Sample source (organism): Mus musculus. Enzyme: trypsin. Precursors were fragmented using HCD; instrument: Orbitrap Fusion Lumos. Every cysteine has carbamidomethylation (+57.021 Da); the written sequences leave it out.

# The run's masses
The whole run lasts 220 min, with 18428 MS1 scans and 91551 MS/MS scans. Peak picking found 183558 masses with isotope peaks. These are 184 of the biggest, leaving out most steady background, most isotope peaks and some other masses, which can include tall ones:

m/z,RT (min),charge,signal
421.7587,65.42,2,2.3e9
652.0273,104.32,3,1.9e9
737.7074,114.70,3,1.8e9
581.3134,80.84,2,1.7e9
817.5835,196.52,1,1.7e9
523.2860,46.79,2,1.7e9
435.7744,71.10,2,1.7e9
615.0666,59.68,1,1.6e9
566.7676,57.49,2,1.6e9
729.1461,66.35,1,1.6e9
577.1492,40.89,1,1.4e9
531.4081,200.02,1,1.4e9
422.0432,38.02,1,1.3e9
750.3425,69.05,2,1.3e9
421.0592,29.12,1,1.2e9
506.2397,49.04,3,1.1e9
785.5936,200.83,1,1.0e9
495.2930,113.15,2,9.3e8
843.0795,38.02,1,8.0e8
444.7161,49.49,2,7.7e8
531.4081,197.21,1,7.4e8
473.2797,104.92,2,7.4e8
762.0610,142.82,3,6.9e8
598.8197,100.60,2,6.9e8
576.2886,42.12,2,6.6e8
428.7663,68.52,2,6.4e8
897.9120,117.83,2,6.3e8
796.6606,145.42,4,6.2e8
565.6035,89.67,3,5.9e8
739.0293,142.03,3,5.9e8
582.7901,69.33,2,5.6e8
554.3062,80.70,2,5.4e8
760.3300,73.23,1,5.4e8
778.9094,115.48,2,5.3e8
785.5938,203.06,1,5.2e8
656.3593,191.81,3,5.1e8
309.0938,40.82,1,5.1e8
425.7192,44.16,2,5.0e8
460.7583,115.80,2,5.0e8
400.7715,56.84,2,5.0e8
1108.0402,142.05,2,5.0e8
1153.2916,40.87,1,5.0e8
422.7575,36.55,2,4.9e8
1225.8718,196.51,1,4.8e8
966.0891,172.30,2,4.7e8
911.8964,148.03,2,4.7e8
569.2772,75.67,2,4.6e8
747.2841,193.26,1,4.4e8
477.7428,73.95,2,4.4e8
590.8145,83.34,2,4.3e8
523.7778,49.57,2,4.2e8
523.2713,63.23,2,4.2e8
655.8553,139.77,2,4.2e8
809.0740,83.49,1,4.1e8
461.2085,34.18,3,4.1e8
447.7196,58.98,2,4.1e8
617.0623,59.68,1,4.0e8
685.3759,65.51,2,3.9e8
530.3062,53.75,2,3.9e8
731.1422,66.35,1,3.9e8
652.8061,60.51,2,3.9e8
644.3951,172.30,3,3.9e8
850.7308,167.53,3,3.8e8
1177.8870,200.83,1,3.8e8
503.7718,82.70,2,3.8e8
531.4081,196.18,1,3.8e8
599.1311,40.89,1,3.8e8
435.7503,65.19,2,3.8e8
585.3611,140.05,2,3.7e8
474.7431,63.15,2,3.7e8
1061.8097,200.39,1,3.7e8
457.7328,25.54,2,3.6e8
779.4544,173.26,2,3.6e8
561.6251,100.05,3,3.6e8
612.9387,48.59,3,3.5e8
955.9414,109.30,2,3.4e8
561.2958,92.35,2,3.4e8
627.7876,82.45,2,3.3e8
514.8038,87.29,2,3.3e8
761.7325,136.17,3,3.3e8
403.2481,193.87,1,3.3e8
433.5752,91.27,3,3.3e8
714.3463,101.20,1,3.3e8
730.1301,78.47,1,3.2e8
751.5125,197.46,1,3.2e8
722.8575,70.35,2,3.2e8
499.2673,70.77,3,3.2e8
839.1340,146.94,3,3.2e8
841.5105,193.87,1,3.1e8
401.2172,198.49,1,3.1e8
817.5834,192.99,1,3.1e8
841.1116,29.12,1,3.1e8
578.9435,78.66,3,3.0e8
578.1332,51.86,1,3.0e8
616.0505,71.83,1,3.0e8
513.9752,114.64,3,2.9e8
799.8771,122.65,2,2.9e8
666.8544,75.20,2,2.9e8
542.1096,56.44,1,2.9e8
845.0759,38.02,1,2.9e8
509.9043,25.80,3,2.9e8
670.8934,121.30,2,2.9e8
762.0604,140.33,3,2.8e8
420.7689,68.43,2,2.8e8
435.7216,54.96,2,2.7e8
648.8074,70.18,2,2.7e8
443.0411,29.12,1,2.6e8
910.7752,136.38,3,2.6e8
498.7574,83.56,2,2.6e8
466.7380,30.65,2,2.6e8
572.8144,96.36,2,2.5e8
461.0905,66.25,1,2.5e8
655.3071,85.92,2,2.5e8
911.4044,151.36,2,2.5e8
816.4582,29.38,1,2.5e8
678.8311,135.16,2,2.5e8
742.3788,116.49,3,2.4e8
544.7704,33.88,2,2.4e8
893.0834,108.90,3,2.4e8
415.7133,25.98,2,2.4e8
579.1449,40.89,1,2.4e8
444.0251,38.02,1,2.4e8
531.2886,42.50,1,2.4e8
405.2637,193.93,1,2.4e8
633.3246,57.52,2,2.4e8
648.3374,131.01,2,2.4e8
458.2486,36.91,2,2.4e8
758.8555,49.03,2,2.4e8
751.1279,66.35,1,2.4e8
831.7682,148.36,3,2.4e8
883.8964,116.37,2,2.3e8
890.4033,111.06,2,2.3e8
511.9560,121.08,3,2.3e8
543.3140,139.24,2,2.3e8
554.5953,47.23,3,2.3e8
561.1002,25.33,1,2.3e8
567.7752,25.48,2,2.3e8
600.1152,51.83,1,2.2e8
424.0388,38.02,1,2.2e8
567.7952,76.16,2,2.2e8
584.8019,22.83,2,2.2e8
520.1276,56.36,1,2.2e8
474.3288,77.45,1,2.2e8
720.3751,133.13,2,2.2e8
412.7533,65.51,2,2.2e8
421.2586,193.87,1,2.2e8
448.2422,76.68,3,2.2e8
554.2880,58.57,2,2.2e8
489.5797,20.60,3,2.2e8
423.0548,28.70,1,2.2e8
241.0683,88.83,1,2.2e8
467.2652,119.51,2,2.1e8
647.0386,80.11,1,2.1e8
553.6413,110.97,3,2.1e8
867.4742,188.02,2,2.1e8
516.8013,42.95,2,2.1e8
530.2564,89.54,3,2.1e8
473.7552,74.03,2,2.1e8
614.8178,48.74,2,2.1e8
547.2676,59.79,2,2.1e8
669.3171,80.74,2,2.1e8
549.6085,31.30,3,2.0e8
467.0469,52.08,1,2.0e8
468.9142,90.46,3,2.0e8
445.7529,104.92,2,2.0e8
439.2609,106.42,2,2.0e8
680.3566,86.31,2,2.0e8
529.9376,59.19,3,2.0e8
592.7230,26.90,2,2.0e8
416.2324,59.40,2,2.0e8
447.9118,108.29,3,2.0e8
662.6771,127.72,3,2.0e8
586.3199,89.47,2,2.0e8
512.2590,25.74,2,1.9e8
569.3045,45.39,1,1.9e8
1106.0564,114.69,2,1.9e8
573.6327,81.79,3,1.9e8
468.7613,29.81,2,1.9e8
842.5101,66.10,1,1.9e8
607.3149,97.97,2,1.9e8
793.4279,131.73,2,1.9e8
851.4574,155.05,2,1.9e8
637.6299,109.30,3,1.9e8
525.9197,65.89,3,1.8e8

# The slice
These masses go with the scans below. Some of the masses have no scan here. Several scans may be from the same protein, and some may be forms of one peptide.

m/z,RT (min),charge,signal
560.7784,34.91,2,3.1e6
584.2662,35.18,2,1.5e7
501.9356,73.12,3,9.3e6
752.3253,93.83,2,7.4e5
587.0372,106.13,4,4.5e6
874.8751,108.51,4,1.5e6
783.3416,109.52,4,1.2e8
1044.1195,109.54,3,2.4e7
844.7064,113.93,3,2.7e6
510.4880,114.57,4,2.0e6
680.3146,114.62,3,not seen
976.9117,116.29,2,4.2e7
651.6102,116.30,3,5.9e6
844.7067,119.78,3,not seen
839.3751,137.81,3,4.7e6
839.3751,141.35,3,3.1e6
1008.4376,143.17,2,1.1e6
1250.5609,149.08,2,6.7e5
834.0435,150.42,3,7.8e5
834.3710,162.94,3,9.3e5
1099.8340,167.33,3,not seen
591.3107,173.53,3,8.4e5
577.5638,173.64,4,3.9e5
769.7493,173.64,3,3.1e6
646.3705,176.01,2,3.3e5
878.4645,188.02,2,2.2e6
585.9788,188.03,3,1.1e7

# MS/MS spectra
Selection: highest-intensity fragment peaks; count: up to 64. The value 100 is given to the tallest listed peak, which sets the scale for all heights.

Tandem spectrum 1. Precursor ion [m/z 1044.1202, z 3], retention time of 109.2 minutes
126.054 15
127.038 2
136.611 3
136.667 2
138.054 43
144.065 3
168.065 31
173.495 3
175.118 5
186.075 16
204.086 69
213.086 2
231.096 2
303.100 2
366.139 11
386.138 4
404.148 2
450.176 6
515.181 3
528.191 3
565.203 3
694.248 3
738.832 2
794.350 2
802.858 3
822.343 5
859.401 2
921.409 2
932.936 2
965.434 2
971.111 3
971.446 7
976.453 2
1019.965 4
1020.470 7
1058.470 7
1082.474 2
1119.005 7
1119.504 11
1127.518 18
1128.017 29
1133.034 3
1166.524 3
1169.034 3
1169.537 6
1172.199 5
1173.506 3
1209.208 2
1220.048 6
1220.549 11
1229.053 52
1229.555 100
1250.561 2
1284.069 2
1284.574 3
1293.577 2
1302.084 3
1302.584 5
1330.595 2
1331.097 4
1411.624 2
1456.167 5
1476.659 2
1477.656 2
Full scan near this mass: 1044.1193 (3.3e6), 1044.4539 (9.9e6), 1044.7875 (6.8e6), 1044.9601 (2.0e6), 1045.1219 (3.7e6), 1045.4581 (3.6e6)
Peak identities: 138.054: oxonium HexNAc fragment; 144.065: oxonium HexNAc fragment; 168.065: oxonium HexNAc-2H2O; 175.118: y1; 186.075: oxonium HexNAc-H2O; 204.086: oxonium HexNAc; 366.139: oxonium HexHexNAc; 450.176: y3; 528.191: oxonium Hex2HexNAc; 565.203: y4; 694.248: y5; 738.832: y12(2+); 794.350: y13-17(2+); 802.858: y13(2+); 822.343: y6; 859.401: y14(2+); 921.409: y7; 932.936: y15(2+); 965.434: b9-17; 976.453: y16(2+); 1019.965: y17(2+); 1020.470: y17(2+) iso1; 1058.470: y8; 1127.518: Y0(2+); 1128.017: Y0(2+) iso1; 1173.506: y9; 1229.053: Y1(2+); 1229.555: Y1(2+) iso1; 1302.084: Y1+Fuc(2+); 1302.584: Y1+Fuc(2+) iso1; 1330.595: Y2(2+); 1331.097: Y2(2+) iso1; 1411.624: Y3(2+); 1476.659: y12; 1477.656: y12 iso1
Rank 1: TN[Glycan:HexNAc2Hex2Fuc1]SSFIQGFVDHVKEDCDR (prob. 90%)

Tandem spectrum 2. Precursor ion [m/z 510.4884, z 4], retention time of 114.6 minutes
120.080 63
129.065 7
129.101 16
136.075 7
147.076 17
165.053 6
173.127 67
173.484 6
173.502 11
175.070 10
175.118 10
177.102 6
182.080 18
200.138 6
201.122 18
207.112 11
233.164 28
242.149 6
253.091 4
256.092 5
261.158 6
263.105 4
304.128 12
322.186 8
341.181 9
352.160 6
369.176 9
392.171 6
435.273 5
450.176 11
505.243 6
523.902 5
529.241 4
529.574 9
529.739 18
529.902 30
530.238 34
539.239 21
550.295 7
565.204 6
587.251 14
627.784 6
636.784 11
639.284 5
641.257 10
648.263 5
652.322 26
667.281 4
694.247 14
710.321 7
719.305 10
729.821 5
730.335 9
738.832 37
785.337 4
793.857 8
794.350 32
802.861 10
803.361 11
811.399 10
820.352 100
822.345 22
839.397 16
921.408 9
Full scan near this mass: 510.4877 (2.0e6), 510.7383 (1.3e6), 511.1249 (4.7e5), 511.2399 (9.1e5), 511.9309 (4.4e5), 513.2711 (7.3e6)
Peak identities: 120.080: immonium F; 147.076: a2; 175.070: b2; 175.118: y1; 304.128: b3-18; 352.160: VDH internal; 450.176: y3; 529.739: y8(2+); 565.204: y4; 587.251: y9(2+); 627.784: y10-18(2+); 636.784: y10(2+); 694.247: y5; 710.321: y11(2+); 729.821: y12-18(2+); 738.832: y12(2+); 793.857: y13-18(2+); 794.350: y13-17(2+); 802.861: y13(2+); 803.361: y13(2+) iso1; 822.345: y6; 921.408: y7
Rank 1: SSFIQGFVDHVKEDCDR (prob. 99%)

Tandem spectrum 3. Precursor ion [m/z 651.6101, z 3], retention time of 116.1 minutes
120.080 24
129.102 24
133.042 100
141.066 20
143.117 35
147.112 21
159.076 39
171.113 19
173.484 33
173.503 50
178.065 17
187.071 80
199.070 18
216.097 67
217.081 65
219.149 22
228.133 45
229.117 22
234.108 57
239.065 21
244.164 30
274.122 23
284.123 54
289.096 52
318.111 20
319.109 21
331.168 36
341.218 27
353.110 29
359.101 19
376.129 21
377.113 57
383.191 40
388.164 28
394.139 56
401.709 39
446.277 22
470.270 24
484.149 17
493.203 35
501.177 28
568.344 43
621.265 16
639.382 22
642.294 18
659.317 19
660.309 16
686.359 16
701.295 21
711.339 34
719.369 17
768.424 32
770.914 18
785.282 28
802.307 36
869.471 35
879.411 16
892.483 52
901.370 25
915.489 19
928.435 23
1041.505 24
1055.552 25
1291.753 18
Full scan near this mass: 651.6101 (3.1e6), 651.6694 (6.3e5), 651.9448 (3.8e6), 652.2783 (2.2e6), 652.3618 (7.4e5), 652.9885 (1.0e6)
Peak identities: 133.042: immonium C(cam); 159.076: a2; 187.071: b2; 216.097: y2-18; 217.081: y2-17; 234.108: y2; 284.123: PGE internal; 318.111: b3; 319.109: CSA internal; 341.218: LNL internal; 376.129: y3-18; 377.113: y3-17; 383.191: PGEV internal; 388.164: NLC internal; 394.139: y3; 501.177: b5-18; 621.265: y5; 785.282: b8-17; 802.307: b8; 901.370: b9
Rank 1: GEMSNPGEVCSALNLCQS (prob. 90%)

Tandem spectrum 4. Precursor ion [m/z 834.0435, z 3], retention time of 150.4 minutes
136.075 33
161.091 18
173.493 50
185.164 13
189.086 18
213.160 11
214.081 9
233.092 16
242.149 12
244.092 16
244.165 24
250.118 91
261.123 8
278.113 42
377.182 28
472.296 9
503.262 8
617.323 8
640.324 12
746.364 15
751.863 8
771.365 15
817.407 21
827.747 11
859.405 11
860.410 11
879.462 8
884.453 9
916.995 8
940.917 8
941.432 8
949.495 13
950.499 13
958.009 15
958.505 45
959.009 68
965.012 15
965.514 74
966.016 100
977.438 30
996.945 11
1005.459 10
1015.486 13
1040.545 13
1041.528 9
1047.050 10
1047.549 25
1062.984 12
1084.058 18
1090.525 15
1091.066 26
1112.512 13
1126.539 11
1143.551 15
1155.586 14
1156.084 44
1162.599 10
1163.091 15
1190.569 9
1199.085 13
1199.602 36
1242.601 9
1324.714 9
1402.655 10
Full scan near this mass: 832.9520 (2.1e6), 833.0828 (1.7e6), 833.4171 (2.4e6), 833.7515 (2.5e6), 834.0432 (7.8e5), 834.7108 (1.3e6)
Peak identities: 136.075: immonium Y; 244.165: y2; 250.118: a2; 278.113: b2; 377.182: b3; 503.262: y4; 640.324: y5; 771.365: y6; 859.405: y14(2+); 884.453: y7; 940.917: y15(2+); 1015.486: y8; 1126.539: y9-17; 1143.551: y9; 1242.601: y10; 1402.655: y11
Rank 1: NYVDQYSEVCVQMLMHMQPK (prob. 99%)

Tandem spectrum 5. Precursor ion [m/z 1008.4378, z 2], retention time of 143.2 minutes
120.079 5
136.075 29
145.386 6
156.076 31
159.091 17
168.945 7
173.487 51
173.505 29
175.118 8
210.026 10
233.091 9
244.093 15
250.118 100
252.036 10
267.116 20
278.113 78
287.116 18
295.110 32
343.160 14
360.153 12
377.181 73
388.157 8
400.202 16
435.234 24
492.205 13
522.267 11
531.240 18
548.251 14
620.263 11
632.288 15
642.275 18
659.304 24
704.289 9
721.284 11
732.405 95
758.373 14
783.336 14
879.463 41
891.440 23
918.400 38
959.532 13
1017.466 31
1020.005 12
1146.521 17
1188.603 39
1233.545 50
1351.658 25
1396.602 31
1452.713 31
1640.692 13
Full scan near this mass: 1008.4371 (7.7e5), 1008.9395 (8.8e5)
Against scan 4, this peptide measures about 484.25 Da lighter. The peaks in common include that scan's b2 and b3. Moved by the same mass: scan 4's y5 to 156.076 (y1 here), y6 to 287.116 (y2 here), y7 to 400.202 (y3 here), y8 to 531.240 (y4 here), y9 to 659.304 (y5 here).
Peak identities: 136.075: immonium Y; 156.076: y1; 244.093: DQ internal; 250.118: a2; 278.113: b2; 287.116: y2; 343.160: VDQ internal; 360.153: b3-17; 377.181: b3; 400.202: y3; 492.205: b4; 531.240: y4; 620.263: b5; 642.275: y5-17; 659.304: y5; 758.373: y6; 783.336: b6; 918.400: y7; 1017.466: y8; 1146.521: y9; 1233.545: y10; 1396.602: y11
Rank 1: NYVDQYSEVCVQMLMH (prob. 99%)

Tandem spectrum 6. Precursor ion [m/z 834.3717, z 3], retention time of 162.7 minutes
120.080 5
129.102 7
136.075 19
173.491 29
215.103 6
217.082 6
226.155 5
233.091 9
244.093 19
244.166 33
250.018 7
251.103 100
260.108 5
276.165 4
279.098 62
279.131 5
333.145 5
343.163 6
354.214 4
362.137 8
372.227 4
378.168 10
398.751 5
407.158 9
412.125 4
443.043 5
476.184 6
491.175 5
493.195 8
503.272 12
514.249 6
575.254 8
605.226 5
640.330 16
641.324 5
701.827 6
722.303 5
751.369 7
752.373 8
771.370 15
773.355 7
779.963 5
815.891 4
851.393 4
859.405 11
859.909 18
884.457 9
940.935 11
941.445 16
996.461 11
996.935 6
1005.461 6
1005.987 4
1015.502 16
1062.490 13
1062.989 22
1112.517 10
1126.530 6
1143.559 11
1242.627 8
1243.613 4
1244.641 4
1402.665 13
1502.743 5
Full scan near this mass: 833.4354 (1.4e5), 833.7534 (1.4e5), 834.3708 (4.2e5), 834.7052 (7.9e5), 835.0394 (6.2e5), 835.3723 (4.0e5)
Against scan 4, the neutral mass is about 0.98 Da heavier. Recurring here: that scan's y6, y7, y8, y9, y10, y11, y14(2+) and y15(2+). Shifted by that mass: that scan's b2 to 279.098, b3 to 378.168.
Peak identities: 129.102: y1-18; 136.075: immonium Y; 215.103: VD internal; 217.082: SE internal; 226.155: y2-18; 244.093: DQ internal; 244.166: y2; 251.103: a2; 260.108: VC internal; 279.098: b2; 343.163: VDQ internal; 354.214: y3-18; 372.227: y3; 378.168: b3; 407.158: DQY internal; 476.184: SEVC internal; 493.195: b4; 503.272: y4; 640.330: y5; 701.827: y11(2+); 751.369: y12(2+); 771.370: y6; 815.891: y13(2+); 859.405: y14(2+); 859.909: y14(2+) iso1; 884.457: y7; 940.935: y15(2+); 941.445: y15(2+) iso1; 996.461: y16-17(2+); 1015.502: y8; 1062.490: y17(2+); 1062.989: y17(2+) iso1; 1126.530: y9-17; 1143.559: y9; 1242.627: y10; 1402.665: y11
Rank 1: N[Deamidated]YVDQYSEVCVQMLMHMQPK (prob. 98%)

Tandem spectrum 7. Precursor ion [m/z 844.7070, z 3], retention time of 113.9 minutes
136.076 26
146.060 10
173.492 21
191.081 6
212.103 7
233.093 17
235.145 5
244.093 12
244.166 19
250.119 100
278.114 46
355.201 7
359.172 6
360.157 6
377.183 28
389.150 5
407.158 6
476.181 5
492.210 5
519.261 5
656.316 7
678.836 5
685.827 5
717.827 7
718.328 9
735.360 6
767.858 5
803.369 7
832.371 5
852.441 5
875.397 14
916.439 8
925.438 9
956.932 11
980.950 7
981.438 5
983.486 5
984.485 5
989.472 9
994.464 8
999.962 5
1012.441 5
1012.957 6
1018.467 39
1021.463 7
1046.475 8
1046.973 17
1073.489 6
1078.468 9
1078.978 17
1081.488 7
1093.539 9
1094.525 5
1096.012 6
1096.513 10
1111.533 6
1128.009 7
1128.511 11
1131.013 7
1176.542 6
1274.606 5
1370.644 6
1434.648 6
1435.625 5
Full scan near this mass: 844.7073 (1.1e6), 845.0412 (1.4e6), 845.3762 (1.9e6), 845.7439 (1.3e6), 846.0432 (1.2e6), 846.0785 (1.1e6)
Against scan 4, the neutral mass is about 31.99 Da heavier. The peaks in common include that scan's b2, b3 and y2. Shifted by that mass, divided by the ion's charge: scan 4's y7 to 916.439, y10 to 1274.606, y11 to 1434.648, y14(2+) to 875.397, y15(2+) to 956.932.
Peak identities: 136.076: immonium Y; 244.093: DQ internal; 244.166: y2; 250.119: a2; 278.114: b2; 355.201: y3-17; 359.172: b3-18; 360.157: b3-17; 377.183: b3; 389.150: EVC internal; 407.158: DQY internal; 476.181: SEVC internal; 492.210: b4; 519.261: y4; 656.316: y5; 685.827: y11-64(2+); 717.827: y11(2+); 718.328: y11(2+) iso1; 852.441: y7-64; 875.397: y14(2+); 916.439: y7; 956.932: y15(2+); 983.486: y8-64; 984.485: y8-64 iso1; 1012.441: y16-17(2+); 1046.475: y17-64(2+); 1046.973: y17-64(2+) iso1; 1078.468: y17(2+); 1078.978: y17(2+) iso1; 1096.012: y18-64(2+); 1096.513: y18-64(2+) iso1; 1128.009: y18(2+); 1128.511: y18(2+) iso1; 1274.606: y10; 1370.644: y11-64; 1434.648: y11
Rank 1: NYVDQYSEVCVQMLM[Oxidation]HM[Oxidation]QPK (prob. 95%)

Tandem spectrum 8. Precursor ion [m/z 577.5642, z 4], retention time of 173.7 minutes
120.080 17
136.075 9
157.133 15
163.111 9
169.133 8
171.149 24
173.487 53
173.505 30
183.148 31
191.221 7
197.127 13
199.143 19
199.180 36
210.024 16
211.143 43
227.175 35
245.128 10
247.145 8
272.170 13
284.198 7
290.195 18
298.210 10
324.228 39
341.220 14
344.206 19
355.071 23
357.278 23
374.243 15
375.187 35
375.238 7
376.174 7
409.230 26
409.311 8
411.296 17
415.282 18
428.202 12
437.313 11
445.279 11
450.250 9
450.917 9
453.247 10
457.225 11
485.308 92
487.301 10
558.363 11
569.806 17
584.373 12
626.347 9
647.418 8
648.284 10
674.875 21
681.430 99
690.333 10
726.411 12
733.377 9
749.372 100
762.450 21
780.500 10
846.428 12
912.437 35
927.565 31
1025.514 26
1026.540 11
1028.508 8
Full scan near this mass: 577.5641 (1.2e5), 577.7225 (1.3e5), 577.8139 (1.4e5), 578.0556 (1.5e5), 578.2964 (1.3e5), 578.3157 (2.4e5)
Peak identities: 120.080: immonium F; 136.075: immonium Y; 171.149: a2; 199.143: b2; 272.170: y2; 324.228: IPL internal; 375.187: y6(2+); 409.230: y3; 437.313: IPLL internal; 450.250: y11(3+); 569.806: y9(2+); 626.347: y10(2+); 674.875: y11(2+); 690.333: PFMSNI internal; 749.372: y6; 846.428: b8; 912.437: y7; 1025.514: y8
Rank 1: VVAPFMSNIPLLLYPQDHPR (prob. 99%)

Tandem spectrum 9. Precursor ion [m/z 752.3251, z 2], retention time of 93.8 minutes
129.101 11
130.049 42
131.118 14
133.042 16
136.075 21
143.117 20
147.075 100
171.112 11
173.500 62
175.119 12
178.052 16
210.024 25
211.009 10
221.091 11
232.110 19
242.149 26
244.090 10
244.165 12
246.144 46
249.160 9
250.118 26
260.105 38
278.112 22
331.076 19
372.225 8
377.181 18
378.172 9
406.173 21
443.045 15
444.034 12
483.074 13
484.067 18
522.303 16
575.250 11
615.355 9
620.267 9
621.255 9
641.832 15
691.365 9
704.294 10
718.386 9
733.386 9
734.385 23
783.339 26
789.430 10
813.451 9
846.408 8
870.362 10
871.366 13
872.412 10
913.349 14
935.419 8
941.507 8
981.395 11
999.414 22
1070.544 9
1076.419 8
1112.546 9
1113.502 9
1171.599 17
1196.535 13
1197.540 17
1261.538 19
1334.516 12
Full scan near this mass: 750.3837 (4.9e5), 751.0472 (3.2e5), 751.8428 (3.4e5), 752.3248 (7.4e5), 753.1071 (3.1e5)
Against scan 5, this peptide measures about 512.23 Da lighter. Shared peaks include that scan's b2, b3 and b5. Shifted by that mass: scan 5's y5 to 147.075 (y1 here), y6 to 246.144 (y2 here), y7 to 406.173 (y3 here).
Peak identities: 130.049: y1-17; 133.042: immonium C(cam); 136.075: immonium Y; 147.075: y1; 246.144: y2; 250.118: a2; 260.105: b2-18; 278.112: b2; 377.181: b3; 406.173: y3; 620.267: b5; 704.294: y6-17; 870.362: b7; 981.395: b8-18
Rank 1: NYVDQYSEVCVQ (prob. 99%)

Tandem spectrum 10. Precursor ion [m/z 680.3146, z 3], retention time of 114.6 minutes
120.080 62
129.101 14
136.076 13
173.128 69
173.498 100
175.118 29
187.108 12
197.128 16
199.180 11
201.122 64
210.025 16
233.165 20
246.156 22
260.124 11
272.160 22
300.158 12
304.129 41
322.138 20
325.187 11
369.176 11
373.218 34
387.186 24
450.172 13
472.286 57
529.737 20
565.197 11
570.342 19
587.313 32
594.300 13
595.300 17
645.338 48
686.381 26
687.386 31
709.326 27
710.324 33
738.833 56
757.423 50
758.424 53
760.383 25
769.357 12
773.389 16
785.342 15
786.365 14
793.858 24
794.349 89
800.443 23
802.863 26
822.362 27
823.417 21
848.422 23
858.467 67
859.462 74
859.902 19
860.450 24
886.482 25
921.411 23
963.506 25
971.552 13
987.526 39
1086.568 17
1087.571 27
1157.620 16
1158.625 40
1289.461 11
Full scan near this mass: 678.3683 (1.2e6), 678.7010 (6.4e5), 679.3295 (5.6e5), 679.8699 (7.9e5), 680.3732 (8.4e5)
The same neutral mass as scan 2, in a different charge state and at about the same time. The peaks in common include scan 2's y1, y3, y4, y7, y8(2+), y11(2+), y12(2+) and y13(2+).
Peak identities: 120.080: immonium F; 175.118: y1; 304.129: b3-18; 322.138: b3; 450.172: y3; 529.737: y8(2+); 565.197: y4; 710.324: y11(2+); 738.833: y12(2+); 786.365: b14-18(2+); 793.858: y13-18(2+); 794.349: y13-17(2+); 802.863: y13(2+); 848.422: b8-18; 921.411: y7
Rank 1: SSFIQGFVDHVKEDCDR (prob. 99%)

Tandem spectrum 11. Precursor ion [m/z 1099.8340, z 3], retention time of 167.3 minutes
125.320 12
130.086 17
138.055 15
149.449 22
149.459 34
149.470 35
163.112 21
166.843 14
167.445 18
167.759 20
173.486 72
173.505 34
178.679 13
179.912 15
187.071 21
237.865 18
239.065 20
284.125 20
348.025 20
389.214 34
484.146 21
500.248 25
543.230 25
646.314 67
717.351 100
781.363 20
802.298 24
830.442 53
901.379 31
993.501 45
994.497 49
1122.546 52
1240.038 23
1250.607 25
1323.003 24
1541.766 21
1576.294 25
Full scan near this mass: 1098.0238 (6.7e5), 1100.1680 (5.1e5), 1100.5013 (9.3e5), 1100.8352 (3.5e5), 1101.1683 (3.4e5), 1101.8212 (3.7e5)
Compared with scan 3, the neutral mass is about 1344.67 Da heavier. Recurring here: that scan's b2, b8 and b9.
Peak identities: 130.086: y1-17; 187.071: b2; 284.125: PGE internal; 389.214: y3; 500.248: y4-17; 646.314: y5; 717.351: y6; 802.298: b8; 830.442: y7; 901.379: b9; 993.501: y8; 994.497: y8 iso1; 1122.546: y9; 1250.607: y10
Rank 1: GEMSNPGEVCSALNLCQSLQEYLAEQNQK (prob. 90%)

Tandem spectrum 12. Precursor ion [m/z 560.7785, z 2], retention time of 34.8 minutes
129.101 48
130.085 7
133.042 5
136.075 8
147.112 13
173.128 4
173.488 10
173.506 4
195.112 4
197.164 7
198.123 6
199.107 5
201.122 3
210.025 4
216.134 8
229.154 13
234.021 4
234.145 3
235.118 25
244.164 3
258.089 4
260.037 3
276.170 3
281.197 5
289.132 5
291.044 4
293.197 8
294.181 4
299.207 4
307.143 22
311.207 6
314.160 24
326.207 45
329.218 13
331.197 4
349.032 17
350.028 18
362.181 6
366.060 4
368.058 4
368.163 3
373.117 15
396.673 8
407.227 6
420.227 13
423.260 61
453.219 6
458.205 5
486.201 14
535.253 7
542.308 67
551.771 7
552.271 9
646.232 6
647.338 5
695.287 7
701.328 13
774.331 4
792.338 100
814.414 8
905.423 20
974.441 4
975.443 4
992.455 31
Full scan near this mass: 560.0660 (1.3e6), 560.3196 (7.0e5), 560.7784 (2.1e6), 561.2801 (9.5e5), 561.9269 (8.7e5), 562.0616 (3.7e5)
Peak identities: 129.101: y1-18; 130.085: y1-17; 133.042: immonium C(cam); 147.112: y1; 198.123: b2-18; 199.107: b2-17; 216.134: b2; 289.132: y2-18; 307.143: y2; 311.207: b3-18; 329.218: b3; 373.117: PCD internal; 396.673: y6(2+); 420.227: y3; 453.219: y7(2+); 458.205: SLPC internal; 486.201: LPCD internal; 535.253: y4; 551.771: precursor-18(2+); 552.271: precursor-17(2+); 646.232: PCDIC internal; 695.287: y5; 701.328: b6; 774.331: y6-18; 792.338: y6; 814.414: b7; 905.423: y7; 974.441: b8; 975.443: b8 iso1; 992.455: y8
Rank 1: KSLPCDICK (prob. 99%)

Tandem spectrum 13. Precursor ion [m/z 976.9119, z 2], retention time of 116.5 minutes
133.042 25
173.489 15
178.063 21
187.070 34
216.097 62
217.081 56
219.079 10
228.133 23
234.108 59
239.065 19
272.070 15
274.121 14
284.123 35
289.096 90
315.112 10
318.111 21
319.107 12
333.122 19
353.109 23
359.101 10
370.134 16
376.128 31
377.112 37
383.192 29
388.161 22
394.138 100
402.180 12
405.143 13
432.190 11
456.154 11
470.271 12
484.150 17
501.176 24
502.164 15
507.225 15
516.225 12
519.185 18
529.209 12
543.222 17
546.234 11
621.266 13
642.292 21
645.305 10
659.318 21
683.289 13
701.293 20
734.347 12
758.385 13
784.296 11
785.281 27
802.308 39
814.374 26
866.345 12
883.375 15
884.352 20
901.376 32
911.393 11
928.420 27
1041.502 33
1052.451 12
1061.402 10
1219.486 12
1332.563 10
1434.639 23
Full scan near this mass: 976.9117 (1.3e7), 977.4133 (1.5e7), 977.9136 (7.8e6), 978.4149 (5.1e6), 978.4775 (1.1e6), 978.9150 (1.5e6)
The same neutral mass as scan 3, at another charge and at about the same time. The peaks in common include that scan's b2, b3, b8, b9, y2, y3 and y5.
Peak identities: 133.042: immonium C(cam); 187.070: b2; 216.097: y2-18; 217.081: y2-17; 219.079: MS internal; 228.133: LN internal; 234.108: y2; 274.121: LC internal; 284.123: PGE internal; 289.096: CQ internal; 315.112: MSN-18 internal; 318.111: b3; 319.107: CSA internal; 333.122: MSN internal; 376.128: y3-18; 377.112: y3-17; 383.192: PGEV internal; 388.161: NLC internal; 394.138: y3; 402.180: LCQ internal; 405.143: b4; 432.190: CSAL internal; 501.176: b5-18; 502.164: b5-17; 507.225: y4; 516.225: NLCQ internal; 519.185: b5; 543.222: PGEVC internal; 621.266: y5; 734.347: y6; 784.296: b8-18; 785.281: b8-17; 802.308: b8; 883.375: b9-18; 884.352: b9-17; 901.376: b9; 1052.451: y9; 1061.402: b10; 1219.486: b12; 1332.563: b13; 1434.639: y13
Rank 1: GEMSNPGEVCSALNLCQS (prob. 99%)

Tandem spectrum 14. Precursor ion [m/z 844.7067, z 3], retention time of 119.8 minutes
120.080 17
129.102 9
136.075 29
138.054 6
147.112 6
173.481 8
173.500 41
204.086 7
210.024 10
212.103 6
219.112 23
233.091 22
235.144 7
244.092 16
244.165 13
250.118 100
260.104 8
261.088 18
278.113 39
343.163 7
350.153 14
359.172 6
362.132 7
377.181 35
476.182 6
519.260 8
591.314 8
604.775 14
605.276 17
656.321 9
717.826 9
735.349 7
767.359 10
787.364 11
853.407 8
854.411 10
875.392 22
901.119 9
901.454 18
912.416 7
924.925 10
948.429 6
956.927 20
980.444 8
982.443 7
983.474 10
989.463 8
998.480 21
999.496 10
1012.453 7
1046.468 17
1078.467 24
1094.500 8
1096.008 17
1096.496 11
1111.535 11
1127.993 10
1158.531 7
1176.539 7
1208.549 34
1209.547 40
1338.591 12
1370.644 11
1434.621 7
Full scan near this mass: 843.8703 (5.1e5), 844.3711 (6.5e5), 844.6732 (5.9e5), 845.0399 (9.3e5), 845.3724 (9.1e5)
The same precursor as scan 7, but 6 min later. A modification may sit on another residue here, which would move the fragments between the two sites. The peaks in common include scan 7's y4, y5, y11, y11(2+), y14(2+), y15(2+), y17(2+) and y18(2+).
Peak identities: 129.102: y1-18; 136.075: immonium Y; 147.112: y1; 244.092: DQ internal; 244.165: y2; 250.118: a2; 260.104: b2-18; 261.088: b2-17; 278.113: b2; 343.163: VDQ internal; 359.172: b3-18; 377.181: b3; 476.182: SEVC internal; 519.260: y4; 656.321: y5; 717.826: y11(2+); 767.359: y12(2+); 787.364: y6; 875.392: y14(2+); 924.925: y15-64(2+); 948.429: y15-17(2+); 956.927: y15(2+); 983.474: y8-64; 1012.453: y16-17(2+); 1046.468: y17-64(2+); 1078.467: y17(2+); 1096.008: y18-64(2+); 1111.535: y9-64; 1127.993: y18(2+); 1158.531: y9-17; 1209.547: y19(2+); 1370.644: y11-64; 1434.621: y11
Rank 1: NYVDQYSEVCVQM[Oxidation]LMHM[Oxidation]QPK (prob. 95%)
Probable co-eluting peptide: FAMEPEEFDSDTLR [z=2] - 219.112: b2; 350.153: b3; 853.407: y7; 982.443: y8; 1208.549: y10

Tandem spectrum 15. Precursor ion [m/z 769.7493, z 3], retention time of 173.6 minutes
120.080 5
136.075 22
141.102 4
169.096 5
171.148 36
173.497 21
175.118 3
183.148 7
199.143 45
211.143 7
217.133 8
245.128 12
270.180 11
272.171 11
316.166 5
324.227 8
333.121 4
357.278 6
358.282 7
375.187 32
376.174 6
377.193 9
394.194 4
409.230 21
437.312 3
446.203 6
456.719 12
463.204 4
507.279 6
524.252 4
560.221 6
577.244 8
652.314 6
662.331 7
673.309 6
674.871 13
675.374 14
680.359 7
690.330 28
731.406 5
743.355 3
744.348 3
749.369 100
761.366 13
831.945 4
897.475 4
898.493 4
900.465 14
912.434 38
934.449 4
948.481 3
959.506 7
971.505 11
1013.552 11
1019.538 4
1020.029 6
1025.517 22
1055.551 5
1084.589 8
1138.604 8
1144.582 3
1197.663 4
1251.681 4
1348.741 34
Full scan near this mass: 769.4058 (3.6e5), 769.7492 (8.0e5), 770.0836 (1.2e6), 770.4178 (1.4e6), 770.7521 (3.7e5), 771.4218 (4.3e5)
Same neutral mass as scan 8, at another charge and at about the same time. Shared peaks include scan 8's b2, y2, y3, y6, y6(2+), y7, y8 and y11(2+).
Peak identities: 120.080: immonium F; 136.075: immonium Y; 141.102: AP-28 internal; 169.096: AP internal; 171.148: a2; 175.118: y1; 183.148: IP-28 internal; 199.143: b2; 211.143: IP internal; 217.133: PF-28 internal; 245.128: PF internal; 270.180: b3; 272.171: y2; 316.166: APF internal; 324.227: IPL internal; 333.121: MSN internal; 375.187: y6(2+); 409.230: y3; 437.312: IPLL internal; 446.203: MSNI internal; 456.719: y7(2+); 524.252: y4; 577.244: PFMSN internal; 652.314: y5; 674.871: y11(2+); 675.374: y11(2+) iso1; 690.330: PFMSNI internal; 731.406: y12(2+); 749.369: y6; 831.945: y14(2+); 897.475: y15(2+); 912.434: y7; 959.506: b9; 1019.538: y17(2+); 1025.517: y8; 1138.604: y9; 1251.681: y10; 1348.741: y11
Rank 1: VVAPFMSNIPLLLYPQDHPR (prob. 99%)

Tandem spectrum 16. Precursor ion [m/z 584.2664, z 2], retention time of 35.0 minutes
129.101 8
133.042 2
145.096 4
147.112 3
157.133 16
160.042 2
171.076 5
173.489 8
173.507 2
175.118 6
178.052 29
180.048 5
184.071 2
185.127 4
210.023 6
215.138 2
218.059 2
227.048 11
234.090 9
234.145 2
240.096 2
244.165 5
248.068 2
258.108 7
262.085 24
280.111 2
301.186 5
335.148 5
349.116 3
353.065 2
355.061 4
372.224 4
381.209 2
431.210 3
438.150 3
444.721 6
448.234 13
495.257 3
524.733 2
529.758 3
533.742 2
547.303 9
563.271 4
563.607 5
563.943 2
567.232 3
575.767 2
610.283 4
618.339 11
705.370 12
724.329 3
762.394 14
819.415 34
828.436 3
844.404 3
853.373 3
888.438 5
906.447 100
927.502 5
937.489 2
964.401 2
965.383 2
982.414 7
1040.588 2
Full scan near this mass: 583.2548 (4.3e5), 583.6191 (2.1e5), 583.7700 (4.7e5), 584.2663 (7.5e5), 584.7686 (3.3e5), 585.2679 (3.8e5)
Peak identities: 133.042: immonium C(cam); 175.118: y1; 234.090: a2; 248.068: CS internal; 262.085: b2; 335.148: y2; 349.116: b3; 431.210: y3-17; 444.721: y9-18(2+); 448.234: y3; 524.733: y10-18(2+); 533.742: y10(2+); 547.303: y4; 618.339: y5; 705.370: y6; 762.394: y7; 819.415: y8; 888.438: y9-18; 906.447: y9
Rank 1: TCSGGSAVLCR (prob. 99%)

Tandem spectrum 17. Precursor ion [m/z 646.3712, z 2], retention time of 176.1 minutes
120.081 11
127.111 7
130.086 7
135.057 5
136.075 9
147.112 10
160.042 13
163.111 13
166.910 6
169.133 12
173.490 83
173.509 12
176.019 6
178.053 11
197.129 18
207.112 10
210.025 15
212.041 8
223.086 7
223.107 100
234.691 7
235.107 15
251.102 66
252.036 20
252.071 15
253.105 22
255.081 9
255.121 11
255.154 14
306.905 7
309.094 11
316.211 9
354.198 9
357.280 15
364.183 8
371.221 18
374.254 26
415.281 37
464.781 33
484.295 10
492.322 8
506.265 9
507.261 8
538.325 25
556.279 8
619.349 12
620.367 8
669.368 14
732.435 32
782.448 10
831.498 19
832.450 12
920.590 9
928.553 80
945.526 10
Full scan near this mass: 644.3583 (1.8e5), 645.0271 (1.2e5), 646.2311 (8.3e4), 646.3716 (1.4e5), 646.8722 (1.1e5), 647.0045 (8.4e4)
Peak identities: 130.086: y1-17; 136.075: immonium Y; 147.112: y1; 223.107: a2; 251.102: b2; 364.183: b3; 464.781: y8(2+); 506.265: y4; 538.325: PVILD internal; 619.349: y5; 669.368: PVILDM internal; 732.435: y6; 831.498: y7; 928.553: y8
Rank 1: SYLPVILDMIK (prob. 99%)

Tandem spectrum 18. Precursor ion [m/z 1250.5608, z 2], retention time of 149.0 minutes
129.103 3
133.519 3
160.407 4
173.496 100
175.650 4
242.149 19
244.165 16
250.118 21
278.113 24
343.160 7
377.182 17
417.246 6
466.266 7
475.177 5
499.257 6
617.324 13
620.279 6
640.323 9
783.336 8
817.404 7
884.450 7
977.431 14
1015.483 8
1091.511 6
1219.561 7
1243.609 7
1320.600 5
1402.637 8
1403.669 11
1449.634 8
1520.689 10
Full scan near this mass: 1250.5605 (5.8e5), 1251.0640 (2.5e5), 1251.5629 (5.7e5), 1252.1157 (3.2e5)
The same neutral mass as scan 4, at another charge. Recurring here: scan 4's b2, b3, y2, y5, y7, y8 and y11.
Peak identities: 129.103: y1-18; 244.165: y2; 250.118: a2; 278.113: b2; 343.160: VDQ internal; 377.182: b3; 475.177: b4-17; 640.323: y5; 783.336: b6; 884.450: y7; 1015.483: y8; 1402.637: y11
Rank 1: NYVDQYSEVCVQMLMHMQPK (prob. 90%)

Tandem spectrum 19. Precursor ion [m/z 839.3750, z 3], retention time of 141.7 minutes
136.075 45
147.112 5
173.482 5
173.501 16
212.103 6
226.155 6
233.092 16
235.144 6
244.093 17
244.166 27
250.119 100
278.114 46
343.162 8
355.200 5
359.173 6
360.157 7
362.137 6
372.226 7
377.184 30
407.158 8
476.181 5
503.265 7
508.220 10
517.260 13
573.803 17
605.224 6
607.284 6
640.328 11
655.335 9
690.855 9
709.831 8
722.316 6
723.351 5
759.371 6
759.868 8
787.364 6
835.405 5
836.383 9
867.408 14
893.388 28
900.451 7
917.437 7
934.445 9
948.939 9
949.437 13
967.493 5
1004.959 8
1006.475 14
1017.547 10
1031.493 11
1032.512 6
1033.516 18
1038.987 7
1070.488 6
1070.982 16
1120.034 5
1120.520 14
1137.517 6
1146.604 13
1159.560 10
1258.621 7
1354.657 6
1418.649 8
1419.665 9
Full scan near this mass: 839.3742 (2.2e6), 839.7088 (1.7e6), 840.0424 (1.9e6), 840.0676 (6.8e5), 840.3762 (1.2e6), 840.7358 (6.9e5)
Compared with scan 14, the neutral mass is about 16.00 Da lighter. The peaks in common include that scan's b2, b3, y1, y2 and y6. Shifted by that mass, divided by the ion's charge: scan 14's y4 to 503.265, y5 to 640.328, y11 to 1418.649, y11(2+) to 709.831, y12(2+) to 759.371.
Peak identities: 136.075: immonium Y; 147.112: y1; 226.155: y2-18; 244.093: DQ internal; 244.166: y2; 250.119: a2; 278.114: b2; 343.162: VDQ internal; 355.200: y3-17; 359.173: b3-18; 360.157: b3-17; 372.226: y3; 377.184: b3; 407.158: DQY internal; 476.181: SEVC internal; 503.265: y4; 640.328: y5; 709.831: y11(2+); 759.371: y12(2+); 759.868: y12(2+) iso1; 787.364: y6; 835.405: y14-64(2+); 867.408: y14(2+); 900.451: y7; 948.939: y15(2+); 949.437: y15(2+) iso1; 967.493: y8-64; 1031.493: y8; 1070.488: y17(2+); 1070.982: y17(2+) iso1; 1120.034: y18(2+); 1159.560: y9; 1258.621: y10; 1354.657: y11-64; 1418.649: y11
Rank 1: NYVDQYSEVCVQMLM[Oxidation]HMQPK (prob. 99%)

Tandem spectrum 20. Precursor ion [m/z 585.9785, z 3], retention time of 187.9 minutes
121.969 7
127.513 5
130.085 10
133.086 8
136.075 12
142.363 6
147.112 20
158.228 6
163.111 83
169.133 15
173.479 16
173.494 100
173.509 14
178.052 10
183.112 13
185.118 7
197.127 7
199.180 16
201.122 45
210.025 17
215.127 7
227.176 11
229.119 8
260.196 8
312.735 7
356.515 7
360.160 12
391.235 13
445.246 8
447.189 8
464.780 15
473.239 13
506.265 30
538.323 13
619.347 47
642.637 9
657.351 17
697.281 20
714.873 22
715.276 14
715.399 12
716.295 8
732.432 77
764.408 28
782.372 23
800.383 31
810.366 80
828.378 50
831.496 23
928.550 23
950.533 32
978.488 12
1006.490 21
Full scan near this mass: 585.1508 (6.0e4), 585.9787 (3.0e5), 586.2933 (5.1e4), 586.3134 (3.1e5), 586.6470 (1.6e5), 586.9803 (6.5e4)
Relative to scan 17, this peptide measures about 464.19 Da heavier. Recurring here: that scan's y1, y4, y5, y6, y7, y8 and y8(2+). Moved by the same mass: that scan's b3 to 828.378 (b7 here).
Peak identities: 130.085: y1-17; 136.075: immonium Y; 147.112: y1; 169.133: PV-28 internal; 197.127: PV internal; 199.180: IL-28 internal; 201.122: a2; 227.176: IL internal; 229.119: b2; 260.196: y2; 360.160: LDM internal; 391.235: y3; 447.189: b4-18; 464.780: y8(2+); 473.239: ILDM internal; 506.265: y4; 538.323: PVILD internal; 619.347: y5; 697.281: b6-18; 714.873: y12(2+); 715.399: y6-17; 732.432: y6; 764.408: y13(2+); 800.383: a7; 810.366: b7-18; 828.378: b7; 831.496: y7; 928.550: y8; 1006.490: b9-18
Rank 1: EVVDSYLPVILDMIK with a sodium ion in place of a proton (+21.982 Da) (unlocalised) (prob. 90%)

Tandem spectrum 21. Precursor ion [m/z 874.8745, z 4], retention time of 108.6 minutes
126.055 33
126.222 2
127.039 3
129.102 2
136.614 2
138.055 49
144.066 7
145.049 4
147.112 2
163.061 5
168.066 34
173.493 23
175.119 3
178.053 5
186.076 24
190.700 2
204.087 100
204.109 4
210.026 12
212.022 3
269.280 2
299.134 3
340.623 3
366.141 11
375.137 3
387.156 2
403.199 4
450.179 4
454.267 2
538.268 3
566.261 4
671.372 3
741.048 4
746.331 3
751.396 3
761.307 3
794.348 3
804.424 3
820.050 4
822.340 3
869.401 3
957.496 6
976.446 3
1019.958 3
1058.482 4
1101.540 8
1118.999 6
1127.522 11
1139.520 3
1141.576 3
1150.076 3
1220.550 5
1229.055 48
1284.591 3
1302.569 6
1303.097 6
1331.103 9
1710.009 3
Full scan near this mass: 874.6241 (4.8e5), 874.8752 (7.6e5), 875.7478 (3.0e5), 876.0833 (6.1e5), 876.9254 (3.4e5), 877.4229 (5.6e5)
Peak identities: 138.055: oxonium HexNAc fragment; 144.066: oxonium HexNAc fragment; 168.066: oxonium HexNAc-2H2O; 175.119: y1; 186.076: oxonium HexNAc-H2O; 204.087: oxonium HexNAc; 366.141: oxonium HexHexNAc; 450.179: y3; 794.348: y13-17(2+); 822.340: y6; 976.446: y16(2+); 1019.958: y17(2+); 1058.482: y8; 1127.522: Y0(2+); 1229.055: Y1(2+)
Rank 1: TNSSFIQGFVDHVKEDCDR plus an N-glycan near 1241 Da; its composition is open, taking the precursor as the M+1 isotope peak (prob. 90%)

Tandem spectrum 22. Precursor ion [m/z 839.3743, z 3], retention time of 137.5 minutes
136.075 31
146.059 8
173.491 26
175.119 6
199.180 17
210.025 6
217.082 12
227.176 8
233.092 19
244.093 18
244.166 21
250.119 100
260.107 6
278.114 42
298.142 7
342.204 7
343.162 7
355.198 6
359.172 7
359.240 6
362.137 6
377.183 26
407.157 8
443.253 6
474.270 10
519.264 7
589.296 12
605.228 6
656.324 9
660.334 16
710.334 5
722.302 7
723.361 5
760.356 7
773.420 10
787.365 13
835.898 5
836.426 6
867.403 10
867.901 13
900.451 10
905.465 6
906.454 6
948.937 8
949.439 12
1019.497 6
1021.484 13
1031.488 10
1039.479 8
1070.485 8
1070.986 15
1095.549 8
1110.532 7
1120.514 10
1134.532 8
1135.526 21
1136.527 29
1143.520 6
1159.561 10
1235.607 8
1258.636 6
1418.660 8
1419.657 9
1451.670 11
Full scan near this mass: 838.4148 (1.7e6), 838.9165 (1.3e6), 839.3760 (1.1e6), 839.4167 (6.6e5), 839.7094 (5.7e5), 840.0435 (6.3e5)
Same precursor as scan 19, but 4 min earlier. A modification may sit on another residue here, which would move the fragments between the two sites. The peaks in common include scan 19's y7, y8, y9, y10, y11, y14(2+), y15(2+) and y17(2+).
Peak identities: 136.075: immonium Y; 217.082: SE internal; 244.093: DQ internal; 244.166: y2; 250.119: a2; 260.107: b2-18; 278.114: b2; 343.162: VDQ internal; 355.198: y3-17; 359.172: b3-18; 377.183: b3; 407.157: DQY internal; 519.264: y4; 656.324: y5; 787.365: y6; 867.403: y14(2+); 867.901: y14(2+) iso1; 900.451: y7; 948.937: y15(2+); 949.439: y15(2+) iso1; 1031.488: y8; 1070.485: y17(2+); 1070.986: y17(2+) iso1; 1095.549: y9-64; 1159.561: y9; 1258.636: y10; 1418.660: y11; 1419.657: y11 iso1
Rank 1: NYVDQYSEVCVQMLMHM[Oxidation]QPK (prob. 99%)

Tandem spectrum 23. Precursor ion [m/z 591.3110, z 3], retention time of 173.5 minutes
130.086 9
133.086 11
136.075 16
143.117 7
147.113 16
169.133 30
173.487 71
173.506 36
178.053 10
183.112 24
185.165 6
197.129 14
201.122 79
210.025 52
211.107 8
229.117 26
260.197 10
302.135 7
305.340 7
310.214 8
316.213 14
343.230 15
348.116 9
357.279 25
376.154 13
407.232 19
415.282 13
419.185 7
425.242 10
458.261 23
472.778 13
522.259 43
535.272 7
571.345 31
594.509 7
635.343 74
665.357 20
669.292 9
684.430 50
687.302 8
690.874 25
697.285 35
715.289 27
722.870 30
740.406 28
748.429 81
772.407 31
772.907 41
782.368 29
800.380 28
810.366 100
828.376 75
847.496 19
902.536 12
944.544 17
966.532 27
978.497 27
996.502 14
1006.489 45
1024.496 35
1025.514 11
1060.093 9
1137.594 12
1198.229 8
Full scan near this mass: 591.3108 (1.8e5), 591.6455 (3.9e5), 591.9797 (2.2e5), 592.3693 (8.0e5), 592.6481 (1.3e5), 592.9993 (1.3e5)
Against scan 20, the neutral mass is about 16.00 Da heavier. Shared peaks include scan 20's b2, b7, y1 and y2. Shifted by that mass: scan 20's y3 to 407.232, y4 to 522.259, y5 to 635.343, y6 to 748.429, y7 to 847.496.
Peak identities: 130.086: y1-17; 136.075: immonium Y; 147.113: y1; 169.133: PV-28 internal; 197.129: PV internal; 201.122: a2; 211.107: b2-18; 229.117: b2; 260.197: y2; 310.214: LPV internal; 376.154: LDM[Oxidation] internal; 407.232: y3; 458.261: y4-64; 472.778: y8(2+); 522.259: y4; 571.345: y5-64; 635.343: y5; 684.430: y6-64; 690.874: y12-64(2+); 697.285: b6-18; 715.289: b6; 722.870: y12(2+); 740.406: y13-64(2+); 748.429: y6; 772.407: y13(2+); 772.907: y13(2+) iso1; 800.380: a7; 810.366: b7-18; 828.376: b7; 847.496: y7; 944.544: y8; 996.502: a9; 1006.489: b9-18; 1024.496: b9
Rank 1: EVVDSYLPVILDM[Oxidation]IK, carrying a sodium ion in place of a proton (+21.982 Da) at an undetermined site (prob. 90%)

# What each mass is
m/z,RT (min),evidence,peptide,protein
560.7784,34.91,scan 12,KSLPCDICK,Psap
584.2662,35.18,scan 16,TCSGGSAVLCR,Psap
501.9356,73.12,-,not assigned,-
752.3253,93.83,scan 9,NYVDQYSEVCVQ,Psap
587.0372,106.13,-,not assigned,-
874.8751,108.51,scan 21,"TNSSFIQGFVDHVKEDCDR, glycosylated (about 1241 Da of glycan, composition uncertain), taking the precursor as the M+1 isotope peak",Psap
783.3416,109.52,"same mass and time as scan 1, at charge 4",TN[Glycan:HexNAc2Hex2Fuc1]SSFIQGFVDHVKEDCDR,Psap
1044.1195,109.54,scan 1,TN[Glycan:HexNAc2Hex2Fuc1]SSFIQGFVDHVKEDCDR,Psap
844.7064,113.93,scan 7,NYVDQYSEVCVQMLM[Oxidation]HM[Oxidation]QPK,a variant or close relative of Psap
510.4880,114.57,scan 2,SSFIQGFVDHVKEDCDR,Psap
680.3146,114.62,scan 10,SSFIQGFVDHVKEDCDR,Psap
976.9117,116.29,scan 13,GEMSNPGEVCSALNLCQS,Psap
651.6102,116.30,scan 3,GEMSNPGEVCSALNLCQS,Psap
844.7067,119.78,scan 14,NYVDQYSEVCVQM[Oxidation]LMHM[Oxidation]QPK,a variant or close relative of Psap
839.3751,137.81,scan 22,NYVDQYSEVCVQMLMHM[Oxidation]QPK,a variant or close relative of Psap
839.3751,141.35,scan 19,NYVDQYSEVCVQMLM[Oxidation]HMQPK,a variant or close relative of Psap
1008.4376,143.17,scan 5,NYVDQYSEVCVQMLMH,Psap
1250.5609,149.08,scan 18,NYVDQYSEVCVQMLMHMQPK,a variant or close relative of Psap
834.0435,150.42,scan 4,NYVDQYSEVCVQMLMHMQPK,a variant or close relative of Psap
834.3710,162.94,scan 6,N[Deamidated]YVDQYSEVCVQMLMHMQPK,a variant or close relative of Psap
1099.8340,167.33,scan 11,GEMSNPGEVCSALNLCQSLQEYLAEQNQK,Psap
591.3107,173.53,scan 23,EVVDSYLPVILDM[Oxidation]IK with a sodium ion in place of a proton (+21.982 Da); the site is not settled,Psap
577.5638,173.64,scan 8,VVAPFMSNIPLLLYPQDHPR,Psap
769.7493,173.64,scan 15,VVAPFMSNIPLLLYPQDHPR,Psap
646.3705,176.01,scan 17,SYLPVILDMIK,Psap
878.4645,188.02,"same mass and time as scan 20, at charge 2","EVVDSYLPVILDMIK plus a sodium ion in place of a proton (+21.982 Da), site not determined",Psap
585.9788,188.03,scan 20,"EVVDSYLPVILDMIK, carrying a sodium ion in place of a proton (+21.982 Da) at an undetermined site",Psap

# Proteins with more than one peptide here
- Scans 1, 2, 3, 4, 5, 6, 7, 8, 9, 10, 11, 12, 13, 14, 15, 16, 17, 18, 19, 20, 21, 22 and 23: 12 peptides of Prosaposin (Psap, Q61207) or of its close relatives.